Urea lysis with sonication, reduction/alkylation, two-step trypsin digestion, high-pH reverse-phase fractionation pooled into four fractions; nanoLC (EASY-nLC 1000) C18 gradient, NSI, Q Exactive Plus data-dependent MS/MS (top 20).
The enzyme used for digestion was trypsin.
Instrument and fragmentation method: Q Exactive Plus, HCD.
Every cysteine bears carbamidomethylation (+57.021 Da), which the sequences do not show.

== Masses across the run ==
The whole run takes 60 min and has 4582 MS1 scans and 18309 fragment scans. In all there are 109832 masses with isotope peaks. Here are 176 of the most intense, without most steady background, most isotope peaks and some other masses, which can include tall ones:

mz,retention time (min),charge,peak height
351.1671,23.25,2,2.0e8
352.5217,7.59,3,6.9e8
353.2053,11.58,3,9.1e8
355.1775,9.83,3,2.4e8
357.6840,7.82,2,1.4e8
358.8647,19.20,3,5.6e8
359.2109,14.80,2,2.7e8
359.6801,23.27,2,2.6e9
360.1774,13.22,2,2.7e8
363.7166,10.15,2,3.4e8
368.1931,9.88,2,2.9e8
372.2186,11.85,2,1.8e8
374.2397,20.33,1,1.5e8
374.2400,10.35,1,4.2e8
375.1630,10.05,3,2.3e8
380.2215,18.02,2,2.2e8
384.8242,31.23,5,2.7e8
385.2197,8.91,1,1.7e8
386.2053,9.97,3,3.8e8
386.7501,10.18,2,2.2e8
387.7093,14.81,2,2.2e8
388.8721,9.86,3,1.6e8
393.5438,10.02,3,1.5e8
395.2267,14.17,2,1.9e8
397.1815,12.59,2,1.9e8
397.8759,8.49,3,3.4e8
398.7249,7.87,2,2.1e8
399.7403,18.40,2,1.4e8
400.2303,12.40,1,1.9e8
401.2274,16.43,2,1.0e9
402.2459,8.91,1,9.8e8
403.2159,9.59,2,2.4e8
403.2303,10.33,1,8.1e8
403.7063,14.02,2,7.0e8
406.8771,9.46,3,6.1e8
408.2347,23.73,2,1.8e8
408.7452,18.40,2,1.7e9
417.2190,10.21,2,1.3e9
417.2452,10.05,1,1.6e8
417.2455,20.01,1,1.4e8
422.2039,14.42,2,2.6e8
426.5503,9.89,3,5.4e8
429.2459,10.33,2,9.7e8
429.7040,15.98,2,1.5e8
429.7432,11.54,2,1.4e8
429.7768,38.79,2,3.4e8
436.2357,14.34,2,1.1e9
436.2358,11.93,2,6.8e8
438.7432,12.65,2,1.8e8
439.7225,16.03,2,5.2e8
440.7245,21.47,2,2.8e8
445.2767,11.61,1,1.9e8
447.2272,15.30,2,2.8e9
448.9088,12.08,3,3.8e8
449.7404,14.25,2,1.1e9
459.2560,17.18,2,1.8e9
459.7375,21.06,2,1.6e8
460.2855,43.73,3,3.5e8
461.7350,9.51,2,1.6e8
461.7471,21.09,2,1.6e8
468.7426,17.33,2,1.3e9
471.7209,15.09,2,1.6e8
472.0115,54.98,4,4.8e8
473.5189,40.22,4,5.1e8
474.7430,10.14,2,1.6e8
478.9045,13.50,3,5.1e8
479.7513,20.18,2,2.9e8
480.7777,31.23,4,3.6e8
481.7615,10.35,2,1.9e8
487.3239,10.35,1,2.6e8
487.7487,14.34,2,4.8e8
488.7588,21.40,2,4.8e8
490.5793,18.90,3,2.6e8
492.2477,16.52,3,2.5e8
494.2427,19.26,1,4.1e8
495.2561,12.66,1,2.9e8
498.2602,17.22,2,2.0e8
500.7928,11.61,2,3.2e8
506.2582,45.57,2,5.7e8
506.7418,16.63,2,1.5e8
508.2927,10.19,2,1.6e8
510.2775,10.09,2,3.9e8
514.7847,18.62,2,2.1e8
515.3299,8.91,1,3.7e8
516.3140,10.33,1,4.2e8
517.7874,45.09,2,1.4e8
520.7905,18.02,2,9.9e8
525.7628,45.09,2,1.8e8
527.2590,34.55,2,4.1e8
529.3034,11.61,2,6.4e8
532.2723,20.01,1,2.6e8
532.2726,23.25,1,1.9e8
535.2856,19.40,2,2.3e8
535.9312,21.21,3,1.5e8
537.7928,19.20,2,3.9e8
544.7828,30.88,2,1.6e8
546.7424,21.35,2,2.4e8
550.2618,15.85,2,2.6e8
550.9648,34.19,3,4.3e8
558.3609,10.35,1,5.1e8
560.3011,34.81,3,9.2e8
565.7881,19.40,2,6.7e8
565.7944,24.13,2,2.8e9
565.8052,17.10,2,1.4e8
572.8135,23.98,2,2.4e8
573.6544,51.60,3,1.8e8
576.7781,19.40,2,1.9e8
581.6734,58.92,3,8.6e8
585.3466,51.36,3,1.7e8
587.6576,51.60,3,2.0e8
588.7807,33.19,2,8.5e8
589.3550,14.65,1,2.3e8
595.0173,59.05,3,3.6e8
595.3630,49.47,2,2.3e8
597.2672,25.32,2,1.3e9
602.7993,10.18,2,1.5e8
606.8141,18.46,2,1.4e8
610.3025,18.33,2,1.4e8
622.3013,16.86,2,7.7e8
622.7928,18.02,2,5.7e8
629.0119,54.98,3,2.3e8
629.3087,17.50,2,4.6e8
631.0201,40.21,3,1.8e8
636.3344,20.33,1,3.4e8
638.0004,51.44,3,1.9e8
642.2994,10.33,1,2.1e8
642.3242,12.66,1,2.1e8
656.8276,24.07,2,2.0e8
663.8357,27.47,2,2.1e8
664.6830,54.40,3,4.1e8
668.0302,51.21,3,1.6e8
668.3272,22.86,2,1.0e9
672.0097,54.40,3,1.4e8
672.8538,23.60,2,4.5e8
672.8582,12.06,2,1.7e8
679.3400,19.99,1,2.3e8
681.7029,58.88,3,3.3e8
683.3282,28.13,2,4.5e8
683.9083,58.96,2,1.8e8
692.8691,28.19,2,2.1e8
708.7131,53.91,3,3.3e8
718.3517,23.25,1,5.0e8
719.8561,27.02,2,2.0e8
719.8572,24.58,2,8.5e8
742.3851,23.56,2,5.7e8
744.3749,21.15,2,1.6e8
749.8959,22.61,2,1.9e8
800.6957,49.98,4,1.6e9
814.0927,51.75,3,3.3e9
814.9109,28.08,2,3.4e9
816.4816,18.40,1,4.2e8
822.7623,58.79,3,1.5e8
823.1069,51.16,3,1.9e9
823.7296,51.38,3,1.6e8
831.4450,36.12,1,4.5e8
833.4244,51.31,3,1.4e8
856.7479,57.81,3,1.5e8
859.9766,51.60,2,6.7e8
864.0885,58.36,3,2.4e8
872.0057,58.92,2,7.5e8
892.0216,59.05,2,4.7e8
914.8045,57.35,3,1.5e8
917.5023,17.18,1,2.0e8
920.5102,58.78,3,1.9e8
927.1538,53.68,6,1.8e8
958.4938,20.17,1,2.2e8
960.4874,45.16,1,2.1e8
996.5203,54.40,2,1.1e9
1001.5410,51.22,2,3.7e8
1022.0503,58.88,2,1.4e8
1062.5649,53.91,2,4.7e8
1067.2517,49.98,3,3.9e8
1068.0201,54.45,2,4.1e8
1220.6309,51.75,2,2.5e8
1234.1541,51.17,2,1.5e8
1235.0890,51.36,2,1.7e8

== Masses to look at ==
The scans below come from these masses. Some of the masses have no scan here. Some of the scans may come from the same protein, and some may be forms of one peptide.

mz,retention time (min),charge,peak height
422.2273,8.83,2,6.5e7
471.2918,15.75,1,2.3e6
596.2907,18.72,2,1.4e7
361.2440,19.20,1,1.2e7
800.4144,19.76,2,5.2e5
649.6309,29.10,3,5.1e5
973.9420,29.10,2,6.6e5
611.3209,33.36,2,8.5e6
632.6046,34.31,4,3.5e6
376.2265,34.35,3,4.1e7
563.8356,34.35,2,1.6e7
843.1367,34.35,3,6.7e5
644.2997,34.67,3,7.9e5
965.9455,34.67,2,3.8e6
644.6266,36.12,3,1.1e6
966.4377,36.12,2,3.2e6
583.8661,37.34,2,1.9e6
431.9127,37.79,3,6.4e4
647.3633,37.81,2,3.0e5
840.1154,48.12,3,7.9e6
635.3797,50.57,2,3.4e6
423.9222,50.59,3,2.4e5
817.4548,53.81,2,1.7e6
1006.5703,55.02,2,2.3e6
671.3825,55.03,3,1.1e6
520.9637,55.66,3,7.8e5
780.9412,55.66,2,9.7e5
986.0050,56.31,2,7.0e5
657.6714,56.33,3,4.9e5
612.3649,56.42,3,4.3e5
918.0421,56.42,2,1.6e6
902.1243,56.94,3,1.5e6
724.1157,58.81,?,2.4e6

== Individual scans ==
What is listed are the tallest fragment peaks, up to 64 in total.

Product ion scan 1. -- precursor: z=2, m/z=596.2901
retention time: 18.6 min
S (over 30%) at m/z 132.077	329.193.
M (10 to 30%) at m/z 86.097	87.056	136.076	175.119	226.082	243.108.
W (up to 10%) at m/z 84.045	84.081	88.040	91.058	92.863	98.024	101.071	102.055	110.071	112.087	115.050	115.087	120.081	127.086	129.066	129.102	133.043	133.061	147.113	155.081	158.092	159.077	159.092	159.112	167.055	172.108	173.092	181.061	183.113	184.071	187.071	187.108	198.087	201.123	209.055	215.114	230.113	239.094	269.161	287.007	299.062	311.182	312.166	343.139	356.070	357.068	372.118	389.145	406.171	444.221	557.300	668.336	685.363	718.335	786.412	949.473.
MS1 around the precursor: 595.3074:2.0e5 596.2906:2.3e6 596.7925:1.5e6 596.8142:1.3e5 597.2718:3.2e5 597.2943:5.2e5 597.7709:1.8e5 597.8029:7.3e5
Ions assigned:
243.11: b2
175.12: y1
87.06: a1
226.08: b2-NH3
136.08: imm(Y)
786.41: y7
949.47: y8
84.05: imm(Q-NH3)
101.07: imm(Q)
406.17: b3
685.36: y6
88.04: imm(D)
215.11: a2
557.30: y5
158.09: y1-NH3
389.15: b3-NH3
668.34: y6-NH3
112.09: imm(R-NH3)
First choice: NQYTQVDPAR, probability 0.85

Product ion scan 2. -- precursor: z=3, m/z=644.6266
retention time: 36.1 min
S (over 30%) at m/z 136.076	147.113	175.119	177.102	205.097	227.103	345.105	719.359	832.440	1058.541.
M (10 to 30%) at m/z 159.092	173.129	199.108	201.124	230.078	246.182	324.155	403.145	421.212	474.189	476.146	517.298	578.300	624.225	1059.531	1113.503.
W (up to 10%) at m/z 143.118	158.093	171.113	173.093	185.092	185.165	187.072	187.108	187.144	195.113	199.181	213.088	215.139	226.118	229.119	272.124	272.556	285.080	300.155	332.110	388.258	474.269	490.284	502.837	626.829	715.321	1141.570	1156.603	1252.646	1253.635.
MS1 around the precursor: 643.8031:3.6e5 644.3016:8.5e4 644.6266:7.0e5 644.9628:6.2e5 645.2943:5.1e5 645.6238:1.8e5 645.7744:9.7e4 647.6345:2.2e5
Ions assigned:
177.10: a2
719.36: y7
1058.54: y10
147.11: y1
205.10: b2
832.44: y8
345.11: internal N[Deamidated]ND
578.30: y11^2
421.21: internal PPPE
517.30: y5
476.15: internal MN[Deamidated]ND
324.16: internal PPE
403.15: internal SDEA
1252.65: y12
626.83: y12^2
388.26: y4
332.11: internal SDE
First choice: GFMN[Deamidated]NDPPPELSDEAGLK, probability 0.45; or GFMNN[Deamidated]DPPPELSDEAGLK, probability 0.40

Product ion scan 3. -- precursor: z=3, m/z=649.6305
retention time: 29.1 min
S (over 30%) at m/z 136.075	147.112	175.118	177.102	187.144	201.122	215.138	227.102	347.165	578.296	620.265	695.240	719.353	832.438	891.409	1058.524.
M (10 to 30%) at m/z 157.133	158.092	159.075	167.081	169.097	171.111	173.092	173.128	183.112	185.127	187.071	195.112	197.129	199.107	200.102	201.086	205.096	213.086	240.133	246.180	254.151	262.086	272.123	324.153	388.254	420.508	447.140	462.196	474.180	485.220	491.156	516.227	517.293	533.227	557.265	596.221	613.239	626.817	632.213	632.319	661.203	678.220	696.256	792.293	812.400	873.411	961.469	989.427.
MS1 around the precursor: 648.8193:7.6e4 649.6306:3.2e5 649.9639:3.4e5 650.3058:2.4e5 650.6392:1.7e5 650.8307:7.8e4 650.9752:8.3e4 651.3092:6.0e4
Ions assigned:
1058.52: y10
177.10: a2
147.11: y1
695.24: b6
719.35: y7
832.44: y8
578.30: y11^2
388.25: y4
324.15: internal PPE
678.22: b6-NH3
632.32: y6
205.10: b2
517.29: y5
626.82: y12^2
961.47: y9
792.29: b7
First choice: GFM[Oxidation]NNDPPPELSDEAGLK, probability 0.99

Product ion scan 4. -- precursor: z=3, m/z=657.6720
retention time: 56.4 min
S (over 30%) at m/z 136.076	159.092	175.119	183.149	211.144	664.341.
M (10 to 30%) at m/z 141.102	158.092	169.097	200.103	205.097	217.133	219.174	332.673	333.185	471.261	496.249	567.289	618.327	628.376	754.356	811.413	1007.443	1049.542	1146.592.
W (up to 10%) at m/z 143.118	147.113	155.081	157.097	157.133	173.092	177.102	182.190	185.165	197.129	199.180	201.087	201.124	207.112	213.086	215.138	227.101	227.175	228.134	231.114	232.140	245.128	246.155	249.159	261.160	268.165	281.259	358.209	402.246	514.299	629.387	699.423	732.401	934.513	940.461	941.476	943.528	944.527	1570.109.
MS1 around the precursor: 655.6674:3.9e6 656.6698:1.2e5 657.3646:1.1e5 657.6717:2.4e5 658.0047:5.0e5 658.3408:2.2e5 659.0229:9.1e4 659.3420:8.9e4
Ions assigned:
664.34: y6
136.08: imm(Y)
175.12: y1
332.67: y6^2
496.25: y4
811.41: y7
158.09: y1-NH3
567.29: y5
205.10: b2
333.19: y3
358.21: internal PIF
268.17: internal GLP
177.10: a2
246.16: y2
732.40: b7
First choice: FGLPIFGLAEDFPAYSAR, probability 0.99

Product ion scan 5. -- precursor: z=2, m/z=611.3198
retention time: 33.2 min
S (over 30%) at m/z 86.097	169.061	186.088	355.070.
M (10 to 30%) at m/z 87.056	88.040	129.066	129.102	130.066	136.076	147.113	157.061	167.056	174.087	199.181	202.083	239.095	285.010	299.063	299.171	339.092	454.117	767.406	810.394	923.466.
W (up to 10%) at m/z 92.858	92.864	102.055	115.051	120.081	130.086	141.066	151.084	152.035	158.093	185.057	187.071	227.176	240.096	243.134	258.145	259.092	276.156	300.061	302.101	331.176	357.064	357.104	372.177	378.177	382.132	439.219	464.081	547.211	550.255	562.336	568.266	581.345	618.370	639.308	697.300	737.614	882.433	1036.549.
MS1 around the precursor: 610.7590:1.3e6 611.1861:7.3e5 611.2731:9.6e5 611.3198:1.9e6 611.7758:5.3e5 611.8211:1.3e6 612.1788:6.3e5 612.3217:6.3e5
Ions assigned:
186.09: b2
86.10: imm(L/I)
169.06: b2-NH3
147.11: y1
810.39: y6
299.17: b3
199.18: internal LI-CO
136.08: imm(Y)
923.47: y7
129.10: y1-H2O
243.13: internal LE
439.22: y3
227.18: internal LI
130.09: y1-NH3
102.06: imm(E)
372.18: internal LEE
697.30: y5
258.15: y2-H2O
276.16: y2
568.27: y4
158.09: a2
1036.55: y8
259.09: internal EE
550.26: y4-H2O
First choice: GQLILEEYEK, probability 0.99

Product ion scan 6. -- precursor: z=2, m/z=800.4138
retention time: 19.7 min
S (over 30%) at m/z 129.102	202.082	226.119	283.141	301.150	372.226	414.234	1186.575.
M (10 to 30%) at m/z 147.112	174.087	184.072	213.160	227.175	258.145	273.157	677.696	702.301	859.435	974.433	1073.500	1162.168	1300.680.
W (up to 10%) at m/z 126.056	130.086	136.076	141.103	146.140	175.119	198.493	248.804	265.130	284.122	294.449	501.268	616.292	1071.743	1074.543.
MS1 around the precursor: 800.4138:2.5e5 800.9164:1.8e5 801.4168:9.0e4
Ions assigned: none made
First choice: unknown

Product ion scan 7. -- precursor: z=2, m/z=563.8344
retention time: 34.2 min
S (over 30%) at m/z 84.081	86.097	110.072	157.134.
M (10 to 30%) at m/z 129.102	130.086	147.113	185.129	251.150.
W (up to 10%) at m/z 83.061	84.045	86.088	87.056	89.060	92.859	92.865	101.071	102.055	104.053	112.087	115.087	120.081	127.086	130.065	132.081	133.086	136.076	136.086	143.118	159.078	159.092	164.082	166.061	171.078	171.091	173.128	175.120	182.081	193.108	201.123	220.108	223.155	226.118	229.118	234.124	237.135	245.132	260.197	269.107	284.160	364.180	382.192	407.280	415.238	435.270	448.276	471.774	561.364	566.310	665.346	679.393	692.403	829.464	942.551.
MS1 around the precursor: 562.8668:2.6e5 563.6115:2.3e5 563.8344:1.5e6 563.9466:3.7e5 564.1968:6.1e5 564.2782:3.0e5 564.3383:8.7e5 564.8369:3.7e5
Ions assigned:
86.10: imm(L/I)
110.07: imm(H)
157.13: a2
84.08: imm(K-NH3)
147.11: y1
129.10: y1-H2O
130.09: y1-NH3
185.13: b2
251.15: internal LH
692.40: y6
382.19: internal LHM
415.24: y7^2
829.46: y7
269.11: internal HM
561.36: y5
448.28: y4
260.20: y2
223.16: internal LH-CO
435.27: b4
566.31: b5
201.12: internal LS
679.39: b6
942.55: y8
407.28: a4
471.77: y8^2
104.05: imm(M)
245.13: internal ML
173.13: internal LS-CO
First choice: AILHMLSTLK, probability 0.99

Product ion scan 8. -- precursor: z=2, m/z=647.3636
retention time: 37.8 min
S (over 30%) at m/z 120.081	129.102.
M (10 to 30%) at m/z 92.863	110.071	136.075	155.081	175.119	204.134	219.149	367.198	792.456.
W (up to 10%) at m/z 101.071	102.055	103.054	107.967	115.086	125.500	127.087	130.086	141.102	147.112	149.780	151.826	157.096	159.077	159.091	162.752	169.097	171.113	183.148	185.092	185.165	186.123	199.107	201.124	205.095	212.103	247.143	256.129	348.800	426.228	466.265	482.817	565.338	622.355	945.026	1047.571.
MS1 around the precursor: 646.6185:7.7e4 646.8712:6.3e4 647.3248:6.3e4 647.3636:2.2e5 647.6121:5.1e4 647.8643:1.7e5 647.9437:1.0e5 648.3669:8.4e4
Ions assigned:
120.08: imm(F)
129.10: y1-H2O
219.15: a2
136.08: imm(Y)
155.08: internal GP
204.13: y2
792.46: y8
367.20: y3
127.09: internal GP-CO
147.11: y1
256.13: internal GPT
622.36: y6
171.11: internal GI
199.11: internal PT
130.09: y1-NH3
247.14: b2
157.10: internal GV
1047.57: y11
186.12: y2-H2O
466.27: y4
565.34: y5
205.10: internal FG
159.08: internal TG
First choice: VFGPTGIGVVYGK, probability 0.99

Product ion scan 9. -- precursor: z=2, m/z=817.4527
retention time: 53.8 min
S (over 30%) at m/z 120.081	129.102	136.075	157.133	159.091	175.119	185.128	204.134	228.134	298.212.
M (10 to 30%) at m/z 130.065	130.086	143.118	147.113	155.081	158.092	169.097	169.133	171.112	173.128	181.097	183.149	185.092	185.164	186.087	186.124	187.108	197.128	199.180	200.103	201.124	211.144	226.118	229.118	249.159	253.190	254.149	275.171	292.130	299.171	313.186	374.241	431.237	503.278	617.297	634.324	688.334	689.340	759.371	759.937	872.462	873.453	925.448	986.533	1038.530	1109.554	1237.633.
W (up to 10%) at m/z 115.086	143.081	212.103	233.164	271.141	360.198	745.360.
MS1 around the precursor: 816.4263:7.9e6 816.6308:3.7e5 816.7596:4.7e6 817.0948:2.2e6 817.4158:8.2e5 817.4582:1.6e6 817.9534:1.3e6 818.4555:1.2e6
Ions assigned:
185.13: b2
136.08: imm(Y)
298.21: b3
157.13: a2
129.10: y1-H2O
228.13: internal VAG
204.13: y2
275.17: y3
617.30: y6-NH3
147.11: y1
1109.55: y10
299.17: internal VQA
313.19: internal QAL
925.45: y8
374.24: y4
634.32: y6
130.09: y1-NH3
1038.53: y9
186.12: y2-H2O
187.11: y2-NH3
503.28: y5
1237.63: y11
745.36: y7-NH3
First choice: LAIVQALYQMEVAGK, probability 0.99

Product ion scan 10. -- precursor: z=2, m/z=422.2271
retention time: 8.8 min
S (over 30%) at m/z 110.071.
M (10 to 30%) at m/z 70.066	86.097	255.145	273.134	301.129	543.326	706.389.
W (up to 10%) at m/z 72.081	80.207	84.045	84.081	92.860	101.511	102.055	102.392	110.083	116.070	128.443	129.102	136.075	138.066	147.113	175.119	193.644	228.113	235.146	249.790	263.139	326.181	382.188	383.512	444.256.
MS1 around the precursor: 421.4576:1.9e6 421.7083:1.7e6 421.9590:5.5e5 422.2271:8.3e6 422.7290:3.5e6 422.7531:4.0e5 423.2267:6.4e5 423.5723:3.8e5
Ions assigned:
110.07: imm(H)
273.13: a2
255.15: y2-NH3
706.39: y6
543.33: y5
70.07: imm(P)
301.13: b2
444.26: y4
136.08: imm(Y)
382.19: b3-H2O
72.08: imm(V)
175.12: y1
326.18: y3-NH3
263.14: internal YV
235.15: internal YV-CO
First choice: HYVTAPR, probability 0.95

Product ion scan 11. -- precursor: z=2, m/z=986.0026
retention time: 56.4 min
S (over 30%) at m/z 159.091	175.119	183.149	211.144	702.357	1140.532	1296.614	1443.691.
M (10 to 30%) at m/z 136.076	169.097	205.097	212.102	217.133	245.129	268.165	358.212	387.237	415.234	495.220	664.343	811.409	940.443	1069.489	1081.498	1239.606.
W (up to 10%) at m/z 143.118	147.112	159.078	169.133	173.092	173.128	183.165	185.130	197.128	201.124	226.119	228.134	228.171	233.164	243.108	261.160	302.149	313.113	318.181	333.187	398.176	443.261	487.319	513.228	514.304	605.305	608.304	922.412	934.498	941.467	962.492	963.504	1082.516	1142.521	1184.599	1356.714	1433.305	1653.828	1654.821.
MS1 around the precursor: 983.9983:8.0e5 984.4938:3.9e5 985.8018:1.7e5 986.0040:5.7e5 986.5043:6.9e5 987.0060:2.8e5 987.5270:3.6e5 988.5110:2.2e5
The same neutral mass as scan 4, in a different charge state and at about the same time. Shared peaks include scan 4's b2, y1, y3, y6 and y7.
Ions assigned:
1443.69: y13
1296.61: y12
175.12: y1
415.23: b4
664.34: y6
811.41: y7
136.08: imm(Y)
205.10: b2
358.21: internal PIF
1239.61: y11
387.24: a4
268.17: internal GLP
333.19: y3
318.18: b3
1654.82: y15 13C
1653.83: y15
First choice: FGLPIFGLAEDFPAYSAR, probability 0.99

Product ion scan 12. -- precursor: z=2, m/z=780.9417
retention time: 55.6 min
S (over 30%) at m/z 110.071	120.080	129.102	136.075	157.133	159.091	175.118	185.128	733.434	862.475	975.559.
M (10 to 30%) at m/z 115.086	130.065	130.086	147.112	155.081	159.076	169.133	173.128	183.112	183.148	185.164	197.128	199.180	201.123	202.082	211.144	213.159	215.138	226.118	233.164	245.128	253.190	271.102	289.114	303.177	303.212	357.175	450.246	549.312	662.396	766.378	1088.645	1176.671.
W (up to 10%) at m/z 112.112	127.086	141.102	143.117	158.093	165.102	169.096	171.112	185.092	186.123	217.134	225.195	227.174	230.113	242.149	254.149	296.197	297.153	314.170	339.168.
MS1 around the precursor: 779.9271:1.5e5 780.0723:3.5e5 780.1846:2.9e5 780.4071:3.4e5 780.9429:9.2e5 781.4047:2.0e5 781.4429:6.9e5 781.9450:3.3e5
Ions assigned:
120.08: imm(F)
975.56: y9
175.12: y1
862.48: y8
733.43: y7
185.13: b2
157.13: a2
549.31: y5
662.40: y6
450.25: y4
1088.65: y10
271.10: internal SNS-H2O
202.08: internal SN
185.16: internal IV-CO
201.12: internal SL
289.11: internal SNS
303.18: y3
173.13: internal SL-CO
159.08: internal AS
199.18: internal LL-CO
213.16: internal IV
183.11: internal SL-H2O
158.09: y1-NH3
254.15: b3-H2O
227.17: internal LL
314.17: internal LEA
First choice: LASNSLLEAIVFGAR, probability 0.99

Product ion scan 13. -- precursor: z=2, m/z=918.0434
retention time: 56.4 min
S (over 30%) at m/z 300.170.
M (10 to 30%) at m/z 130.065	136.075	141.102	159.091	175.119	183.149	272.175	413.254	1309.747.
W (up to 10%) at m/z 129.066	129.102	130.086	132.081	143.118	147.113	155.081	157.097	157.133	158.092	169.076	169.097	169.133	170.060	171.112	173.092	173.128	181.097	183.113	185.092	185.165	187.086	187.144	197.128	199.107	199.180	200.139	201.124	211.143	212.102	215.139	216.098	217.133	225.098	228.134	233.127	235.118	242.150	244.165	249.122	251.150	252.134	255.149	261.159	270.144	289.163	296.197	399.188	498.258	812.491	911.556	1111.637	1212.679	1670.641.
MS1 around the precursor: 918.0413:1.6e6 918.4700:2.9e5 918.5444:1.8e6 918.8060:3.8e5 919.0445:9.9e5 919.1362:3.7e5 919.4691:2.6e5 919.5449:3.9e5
Ions assigned:
300.17: b2
413.25: b3
1309.75: y12
272.18: a2
159.09: imm(W)
175.12: y1
183.15: internal IP-CO
812.49: y7
211.14: internal IP
171.11: internal PT-CO
399.19: internal PTAE
199.11: internal PT
169.13: internal VP-CO
187.14: internal LT-CO
228.13: internal NL
181.10: internal PT-H2O
197.13: internal VP
911.56: y8
158.09: y1-NH3
215.14: internal LT
1111.64: y10
216.10: internal TN
155.08: internal TA-H2O
252.13: internal PTA-H2O
200.14: internal NL-CO
173.09: internal TA
270.14: internal PTA
1212.68: y11
First choice: LWLIPTAEVPLTNLVR, probability 0.99

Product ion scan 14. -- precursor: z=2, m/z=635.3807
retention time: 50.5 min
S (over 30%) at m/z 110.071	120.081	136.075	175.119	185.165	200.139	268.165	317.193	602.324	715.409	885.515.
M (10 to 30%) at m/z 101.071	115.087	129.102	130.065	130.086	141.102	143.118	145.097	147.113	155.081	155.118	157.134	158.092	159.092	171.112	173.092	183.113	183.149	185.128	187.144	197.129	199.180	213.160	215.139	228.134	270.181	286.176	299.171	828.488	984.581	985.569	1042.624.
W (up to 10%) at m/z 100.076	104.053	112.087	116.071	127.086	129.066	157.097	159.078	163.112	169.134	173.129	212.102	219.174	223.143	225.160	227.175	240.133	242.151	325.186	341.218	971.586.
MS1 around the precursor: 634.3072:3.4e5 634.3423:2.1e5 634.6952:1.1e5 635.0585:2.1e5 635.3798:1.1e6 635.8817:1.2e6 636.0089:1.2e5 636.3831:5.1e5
Ions assigned:
268.17: b3-H2O
885.52: y9
175.12: y1
602.32: y6
317.19: y3
715.41: y7
984.58: y10
155.08: b2-H2O
173.09: b2
158.09: y1-NH3
270.18: internal LVG
145.10: a2
286.18: b3
828.49: y8
341.22: internal GLLG
112.09: imm(R-NH3)
First choice: ATLVGLLGLDAAR, probability 0.99

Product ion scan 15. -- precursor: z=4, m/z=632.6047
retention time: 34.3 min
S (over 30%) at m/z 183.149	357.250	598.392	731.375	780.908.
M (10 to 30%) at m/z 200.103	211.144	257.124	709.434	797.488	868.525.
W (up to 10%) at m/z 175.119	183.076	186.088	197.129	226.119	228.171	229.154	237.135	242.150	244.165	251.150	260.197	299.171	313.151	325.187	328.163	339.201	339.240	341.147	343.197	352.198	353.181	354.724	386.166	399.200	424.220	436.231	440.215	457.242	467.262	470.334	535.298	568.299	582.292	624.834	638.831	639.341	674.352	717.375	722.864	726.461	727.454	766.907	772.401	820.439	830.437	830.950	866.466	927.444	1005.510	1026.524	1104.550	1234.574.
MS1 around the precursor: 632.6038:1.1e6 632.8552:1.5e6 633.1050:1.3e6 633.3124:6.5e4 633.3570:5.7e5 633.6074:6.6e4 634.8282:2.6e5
Ions assigned:
357.25: y3
731.38: b14^2
598.39: y6
780.91: b15^2
211.14: b2-NH3
868.53: y9
257.12: internal AQG
797.49: y8
200.10: internal AQ
343.20: b3
228.17: b2
470.33: y4
582.29: b11^2
325.19: b3-H2O
260.20: y2
674.35: b13^2
186.09: internal GQ
457.24: b4
440.22: b4-NH3
638.83: b12^2
242.15: internal VAA
1026.52: b10
339.20: internal GALP
830.44: b16^2
251.15: internal HL
722.86: b14-NH3^2
927.44: b9
339.24: y3-H2O
313.15: internal NPT
772.40: b15-NH3^2
436.23: internal HLAN
237.14: internal VH
328.16: internal AAQG
299.17: internal LAN
First choice: VKDNPTSGQVHLANVVAAQGALPIK, probability 0.99

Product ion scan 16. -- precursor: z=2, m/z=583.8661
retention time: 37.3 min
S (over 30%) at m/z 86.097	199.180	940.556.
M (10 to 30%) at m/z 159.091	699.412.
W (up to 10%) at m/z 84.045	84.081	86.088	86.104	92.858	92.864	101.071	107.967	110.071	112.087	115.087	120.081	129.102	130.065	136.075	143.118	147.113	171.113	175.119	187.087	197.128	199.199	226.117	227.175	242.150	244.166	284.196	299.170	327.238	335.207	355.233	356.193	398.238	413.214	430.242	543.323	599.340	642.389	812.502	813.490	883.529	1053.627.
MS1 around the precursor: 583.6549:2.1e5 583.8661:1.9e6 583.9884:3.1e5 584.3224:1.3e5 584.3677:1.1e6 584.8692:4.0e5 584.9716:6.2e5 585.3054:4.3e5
Ions assigned:
86.10: imm(L/I)
199.18: a2
940.56: y10
699.41: y7
242.15: internal IGA
284.20: b3
227.18: b2
430.24: y4
812.50: y8
327.24: a4
175.12: y1
543.32: y5
355.23: b4
171.11: internal IG
413.21: y4-NH3
299.17: internal GALG
642.39: y6
398.24: y8-NH3^2
356.19: y3-NH3
883.53: y9
143.12: internal IG-CO
112.09: imm(R-NH3)
First choice: IIGALGVIGPTR, probability 0.99

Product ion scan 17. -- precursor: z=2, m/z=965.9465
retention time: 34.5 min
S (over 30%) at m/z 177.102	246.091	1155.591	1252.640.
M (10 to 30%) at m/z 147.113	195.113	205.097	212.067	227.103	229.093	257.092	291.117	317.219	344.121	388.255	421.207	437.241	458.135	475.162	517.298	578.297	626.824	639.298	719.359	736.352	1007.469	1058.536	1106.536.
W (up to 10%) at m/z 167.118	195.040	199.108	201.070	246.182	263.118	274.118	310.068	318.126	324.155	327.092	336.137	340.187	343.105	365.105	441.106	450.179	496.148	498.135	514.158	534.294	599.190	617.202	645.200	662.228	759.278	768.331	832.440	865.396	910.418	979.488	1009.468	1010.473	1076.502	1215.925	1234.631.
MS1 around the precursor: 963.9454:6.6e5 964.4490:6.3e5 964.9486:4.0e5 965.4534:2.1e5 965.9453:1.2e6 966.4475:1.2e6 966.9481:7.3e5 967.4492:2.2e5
Compared with scan 3, the neutral mass is about 15.99 Da lighter. Recurring here: scan 3's y1, y4, y5, y7, y8, y10, y11^2 and y12^2.
Ions assigned:
1252.64: y12
1155.59: y11
246.09: internal MN
177.10: a2
1058.54: y10
229.09: internal NN
344.12: internal NND
578.30: y11^2
475.16: internal MNND
147.11: y1
205.10: b2
626.82: y12^2
195.11: internal PP
227.10: internal PE
719.36: y7
437.24: internal PPEL
517.30: y5
421.21: internal PPPE
639.30: internal PPELSD
388.26: y4
317.22: y3
324.16: internal PPE
832.44: y8
336.14: b3
340.19: internal PEL
662.23: b6-NH3
1234.63: y12-H2O
534.29: internal PPPEL
199.11: internal PE-CO
167.12: internal PP-CO
450.18: b4
759.28: b7-NH3
318.13: b3-H2O
First choice: GFMNNDPPPELSDEAGLK, probability 0.99

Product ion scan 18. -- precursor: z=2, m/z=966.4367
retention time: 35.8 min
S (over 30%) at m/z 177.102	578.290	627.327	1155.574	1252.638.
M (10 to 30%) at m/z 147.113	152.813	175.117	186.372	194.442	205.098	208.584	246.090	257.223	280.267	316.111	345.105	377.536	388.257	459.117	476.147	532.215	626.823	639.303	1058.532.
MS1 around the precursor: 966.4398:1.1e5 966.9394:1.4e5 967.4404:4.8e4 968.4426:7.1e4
Ions assigned:
1252.64: y12
578.29: y11^2
177.10: a2
1155.57: y11
1058.53: y10
345.11: internal N[Deamidated]ND
626.82: y12^2
476.15: internal MN[Deamidated]ND
147.11: y1
205.10: b2
316.11: internal DEA
388.26: y4
First choice: GFMN[Deamidated]NDPPPELSDEAGLK, probability 0.40; or GFMNN[Deamidated]DPPPELSDEAGLK, probability 0.40

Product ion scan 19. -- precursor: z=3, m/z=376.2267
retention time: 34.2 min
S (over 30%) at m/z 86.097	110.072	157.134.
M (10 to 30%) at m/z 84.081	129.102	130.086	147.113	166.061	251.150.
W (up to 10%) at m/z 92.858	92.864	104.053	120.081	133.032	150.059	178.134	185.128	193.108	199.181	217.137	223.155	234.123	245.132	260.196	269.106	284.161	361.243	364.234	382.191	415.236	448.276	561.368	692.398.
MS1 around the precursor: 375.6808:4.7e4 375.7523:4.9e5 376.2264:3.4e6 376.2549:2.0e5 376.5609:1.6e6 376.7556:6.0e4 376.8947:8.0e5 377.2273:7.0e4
The same neutral mass as scan 7, in a different charge state and at about the same time. Shared peaks include that scan's b2, y1, y2, y4, y5, y6 and y7^2.
Ions assigned:
86.10: imm(L/I)
157.13: a2
110.07: imm(H)
84.08: imm(K-NH3)
147.11: y1
130.09: y1-NH3
129.10: y1-H2O
251.15: internal LH
104.05: imm(M)
382.19: internal LHM
692.40: y6
260.20: y2
223.16: internal LH-CO
269.11: internal HM
415.24: y7^2
185.13: b2
217.14: internal ML-CO
561.37: y5
245.13: internal ML
448.28: y4
364.23: internal ILH
361.24: y3
First choice: AILHMLSTLK, probability 0.99

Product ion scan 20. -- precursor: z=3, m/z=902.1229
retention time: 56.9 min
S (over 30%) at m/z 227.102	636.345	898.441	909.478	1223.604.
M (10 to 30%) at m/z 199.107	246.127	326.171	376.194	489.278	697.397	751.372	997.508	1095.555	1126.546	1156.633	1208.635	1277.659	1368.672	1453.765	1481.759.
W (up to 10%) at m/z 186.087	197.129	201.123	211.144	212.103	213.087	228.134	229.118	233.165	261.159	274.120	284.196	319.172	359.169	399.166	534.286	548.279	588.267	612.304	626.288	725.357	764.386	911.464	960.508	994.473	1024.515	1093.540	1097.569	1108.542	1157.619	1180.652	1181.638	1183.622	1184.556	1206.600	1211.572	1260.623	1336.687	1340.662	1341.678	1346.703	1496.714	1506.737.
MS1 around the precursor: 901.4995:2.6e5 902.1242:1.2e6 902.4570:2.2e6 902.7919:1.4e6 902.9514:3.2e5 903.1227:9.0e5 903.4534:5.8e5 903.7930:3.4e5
Ions assigned: none made
First choice: not identified

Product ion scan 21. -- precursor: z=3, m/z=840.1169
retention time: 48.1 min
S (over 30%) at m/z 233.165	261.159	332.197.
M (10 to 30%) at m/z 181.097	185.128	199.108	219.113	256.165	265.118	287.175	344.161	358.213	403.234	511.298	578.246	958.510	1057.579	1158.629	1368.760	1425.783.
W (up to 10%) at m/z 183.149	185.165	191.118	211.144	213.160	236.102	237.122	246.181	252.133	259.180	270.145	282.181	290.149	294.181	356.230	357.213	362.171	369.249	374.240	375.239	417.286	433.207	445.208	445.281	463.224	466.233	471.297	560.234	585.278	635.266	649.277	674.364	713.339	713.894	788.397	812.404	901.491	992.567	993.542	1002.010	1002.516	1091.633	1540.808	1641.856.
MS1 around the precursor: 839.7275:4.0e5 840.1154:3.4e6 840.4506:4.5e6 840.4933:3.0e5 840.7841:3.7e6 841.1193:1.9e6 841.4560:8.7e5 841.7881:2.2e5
Ions assigned: none made
First choice: no confident match

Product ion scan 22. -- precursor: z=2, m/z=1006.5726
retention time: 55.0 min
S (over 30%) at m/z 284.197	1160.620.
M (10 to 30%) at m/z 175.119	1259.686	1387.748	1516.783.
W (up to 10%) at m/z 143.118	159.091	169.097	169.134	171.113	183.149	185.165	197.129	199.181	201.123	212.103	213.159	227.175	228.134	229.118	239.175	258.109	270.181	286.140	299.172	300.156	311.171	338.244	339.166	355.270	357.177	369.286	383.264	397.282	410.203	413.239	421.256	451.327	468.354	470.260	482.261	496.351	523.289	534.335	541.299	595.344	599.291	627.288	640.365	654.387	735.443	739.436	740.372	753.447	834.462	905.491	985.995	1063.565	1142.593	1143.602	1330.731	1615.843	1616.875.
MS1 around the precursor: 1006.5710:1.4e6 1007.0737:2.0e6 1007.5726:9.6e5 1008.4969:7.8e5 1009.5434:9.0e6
Ions assigned:
1160.62: y11
284.20: b3
1516.78: y15
1387.75: y14
175.12: y1
1259.69: y12
397.28: b4
171.11: b2
227.18: internal LL
1330.73: y13
1615.84: y16
143.12: a2
159.09: imm(W)
199.18: internal LL-CO
197.13: internal VP
1143.60: y11-NH3
357.18: internal VEGA
753.45: b8
834.46: y7
421.26: y3
213.16: internal LV
496.35: b5
369.29: a4
523.29: y10-H2O^2
286.14: internal VEG
1063.57: y10
228.13: internal GAV
169.13: internal VP-CO
468.35: a5
185.17: internal LV-CO
201.12: internal VE-CO
905.49: y8
258.11: internal EGA
229.12: internal VE
534.34: y4
735.44: b8-H2O
First choice: GLLLVEGAVPGTAGGWIFVR, probability 0.99

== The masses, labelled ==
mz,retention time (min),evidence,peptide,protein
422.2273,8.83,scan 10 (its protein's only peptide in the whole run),HYVTAPR,Uncharacterized protein (A0A9W6GQY3) (rests on one peptide)
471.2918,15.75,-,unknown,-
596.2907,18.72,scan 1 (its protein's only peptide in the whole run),NQYTQVDPAR,Amino acid ABC transporter substrate-binding protein (A0A9W6LUJ3) (rests on one peptide)
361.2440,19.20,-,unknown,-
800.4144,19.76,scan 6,unknown,-
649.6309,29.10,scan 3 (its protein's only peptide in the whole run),GFM[Oxidation]NNDPPPELSDEAGLK,SRPBCC family protein (A0ABX6EMC3) (rests on one peptide)
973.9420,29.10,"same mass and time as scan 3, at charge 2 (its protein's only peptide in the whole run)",GFM[Oxidation]NNDPPPELSDEAGLK,SRPBCC family protein (A0ABX6EMC3) (rests on one peptide)
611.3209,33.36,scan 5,GQLILEEYEK,Cysteine desulfurase (A0A9W6GV16)
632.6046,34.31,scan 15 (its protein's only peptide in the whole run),VKDNPTSGQVHLANVVAAQGALPIK,Heme-binding protein (A0A9W6GSN7) (rests on one peptide)
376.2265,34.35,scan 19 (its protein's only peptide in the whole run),AILHMLSTLK,Methylenetetrahydromethanopterin dehydrogenase (A0A9W6GWB4) (rests on one peptide)
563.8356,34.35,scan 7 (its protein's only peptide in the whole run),AILHMLSTLK,Methylenetetrahydromethanopterin dehydrogenase (A0A9W6GWB4) (rests on one peptide)
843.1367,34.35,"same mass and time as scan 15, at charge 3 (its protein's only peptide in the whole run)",VKDNPTSGQVHLANVVAAQGALPIK,Heme-binding protein (A0A9W6GSN7) (rests on one peptide)
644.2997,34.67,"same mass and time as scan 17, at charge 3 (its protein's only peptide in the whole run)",GFMNNDPPPELSDEAGLK,SRPBCC family protein (A0ABX6EMC3) (rests on one peptide)
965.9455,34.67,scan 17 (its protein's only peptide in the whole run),GFMNNDPPPELSDEAGLK,SRPBCC family protein (A0ABX6EMC3) (rests on one peptide)
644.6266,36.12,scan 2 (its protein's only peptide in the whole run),GFMN[Deamidated]NDPPPELSDEAGLK (uncertain),SRPBCC family protein (A0ABX6EMC3) (rests on one peptide)
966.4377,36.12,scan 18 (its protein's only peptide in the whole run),GFMN[Deamidated]NDPPPELSDEAGLK (only a guess),"SRPBCC family protein (A0ABX6EMC3), if the peptide is right (rests on one peptide)"
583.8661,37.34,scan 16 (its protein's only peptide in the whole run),IIGALGVIGPTR,hrcA (rests on one peptide)
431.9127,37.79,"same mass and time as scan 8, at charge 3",VFGPTGIGVVYGK,Cysteine desulfurase (A0A9W6GV16)
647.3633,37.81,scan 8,VFGPTGIGVVYGK,Cysteine desulfurase (A0A9W6GV16)
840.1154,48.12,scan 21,unknown,-
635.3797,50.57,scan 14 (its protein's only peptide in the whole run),ATLVGLLGLDAAR,Polyprenyl synthetase family protein (A0ABX6EHI2) (rests on one peptide)
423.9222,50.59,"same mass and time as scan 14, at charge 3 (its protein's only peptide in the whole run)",ATLVGLLGLDAAR,Polyprenyl synthetase family protein (A0ABX6EHI2) (rests on one peptide)
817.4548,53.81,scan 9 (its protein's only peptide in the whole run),LAIVQALYQMEVAGK,nusB (rests on one peptide)
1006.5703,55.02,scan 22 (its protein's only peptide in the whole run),GLLLVEGAVPGTAGGWIFVR,rplC (rests on one peptide)
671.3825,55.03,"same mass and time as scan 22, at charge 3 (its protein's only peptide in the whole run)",GLLLVEGAVPGTAGGWIFVR,rplC (rests on one peptide)
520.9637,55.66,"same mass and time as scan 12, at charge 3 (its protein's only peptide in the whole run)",LASNSLLEAIVFGAR,L-aspartate oxidase (A0A3G8M3X8) (rests on one peptide)
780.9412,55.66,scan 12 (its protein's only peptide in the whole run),LASNSLLEAIVFGAR,L-aspartate oxidase (A0A3G8M3X8) (rests on one peptide)
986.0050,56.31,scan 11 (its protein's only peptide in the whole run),FGLPIFGLAEDFPAYSAR,C-type cytochrome (A0ABX6EFR7) (rests on one peptide)
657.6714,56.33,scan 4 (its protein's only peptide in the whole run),FGLPIFGLAEDFPAYSAR,C-type cytochrome (A0ABX6EFR7) (rests on one peptide)
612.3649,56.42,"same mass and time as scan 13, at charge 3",LWLIPTAEVPLTNLVR,serS
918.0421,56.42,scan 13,LWLIPTAEVPLTNLVR,serS
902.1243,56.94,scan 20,unknown,-
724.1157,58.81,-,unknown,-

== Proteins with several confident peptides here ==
- Scans 5 and 8: 2 peptides of Cysteine desulfurase (LMG27198_24450, A0A9W6GV16, Methylocystis echinoides). These scans cover residues 496-505 and 573-585 of its 752 residues.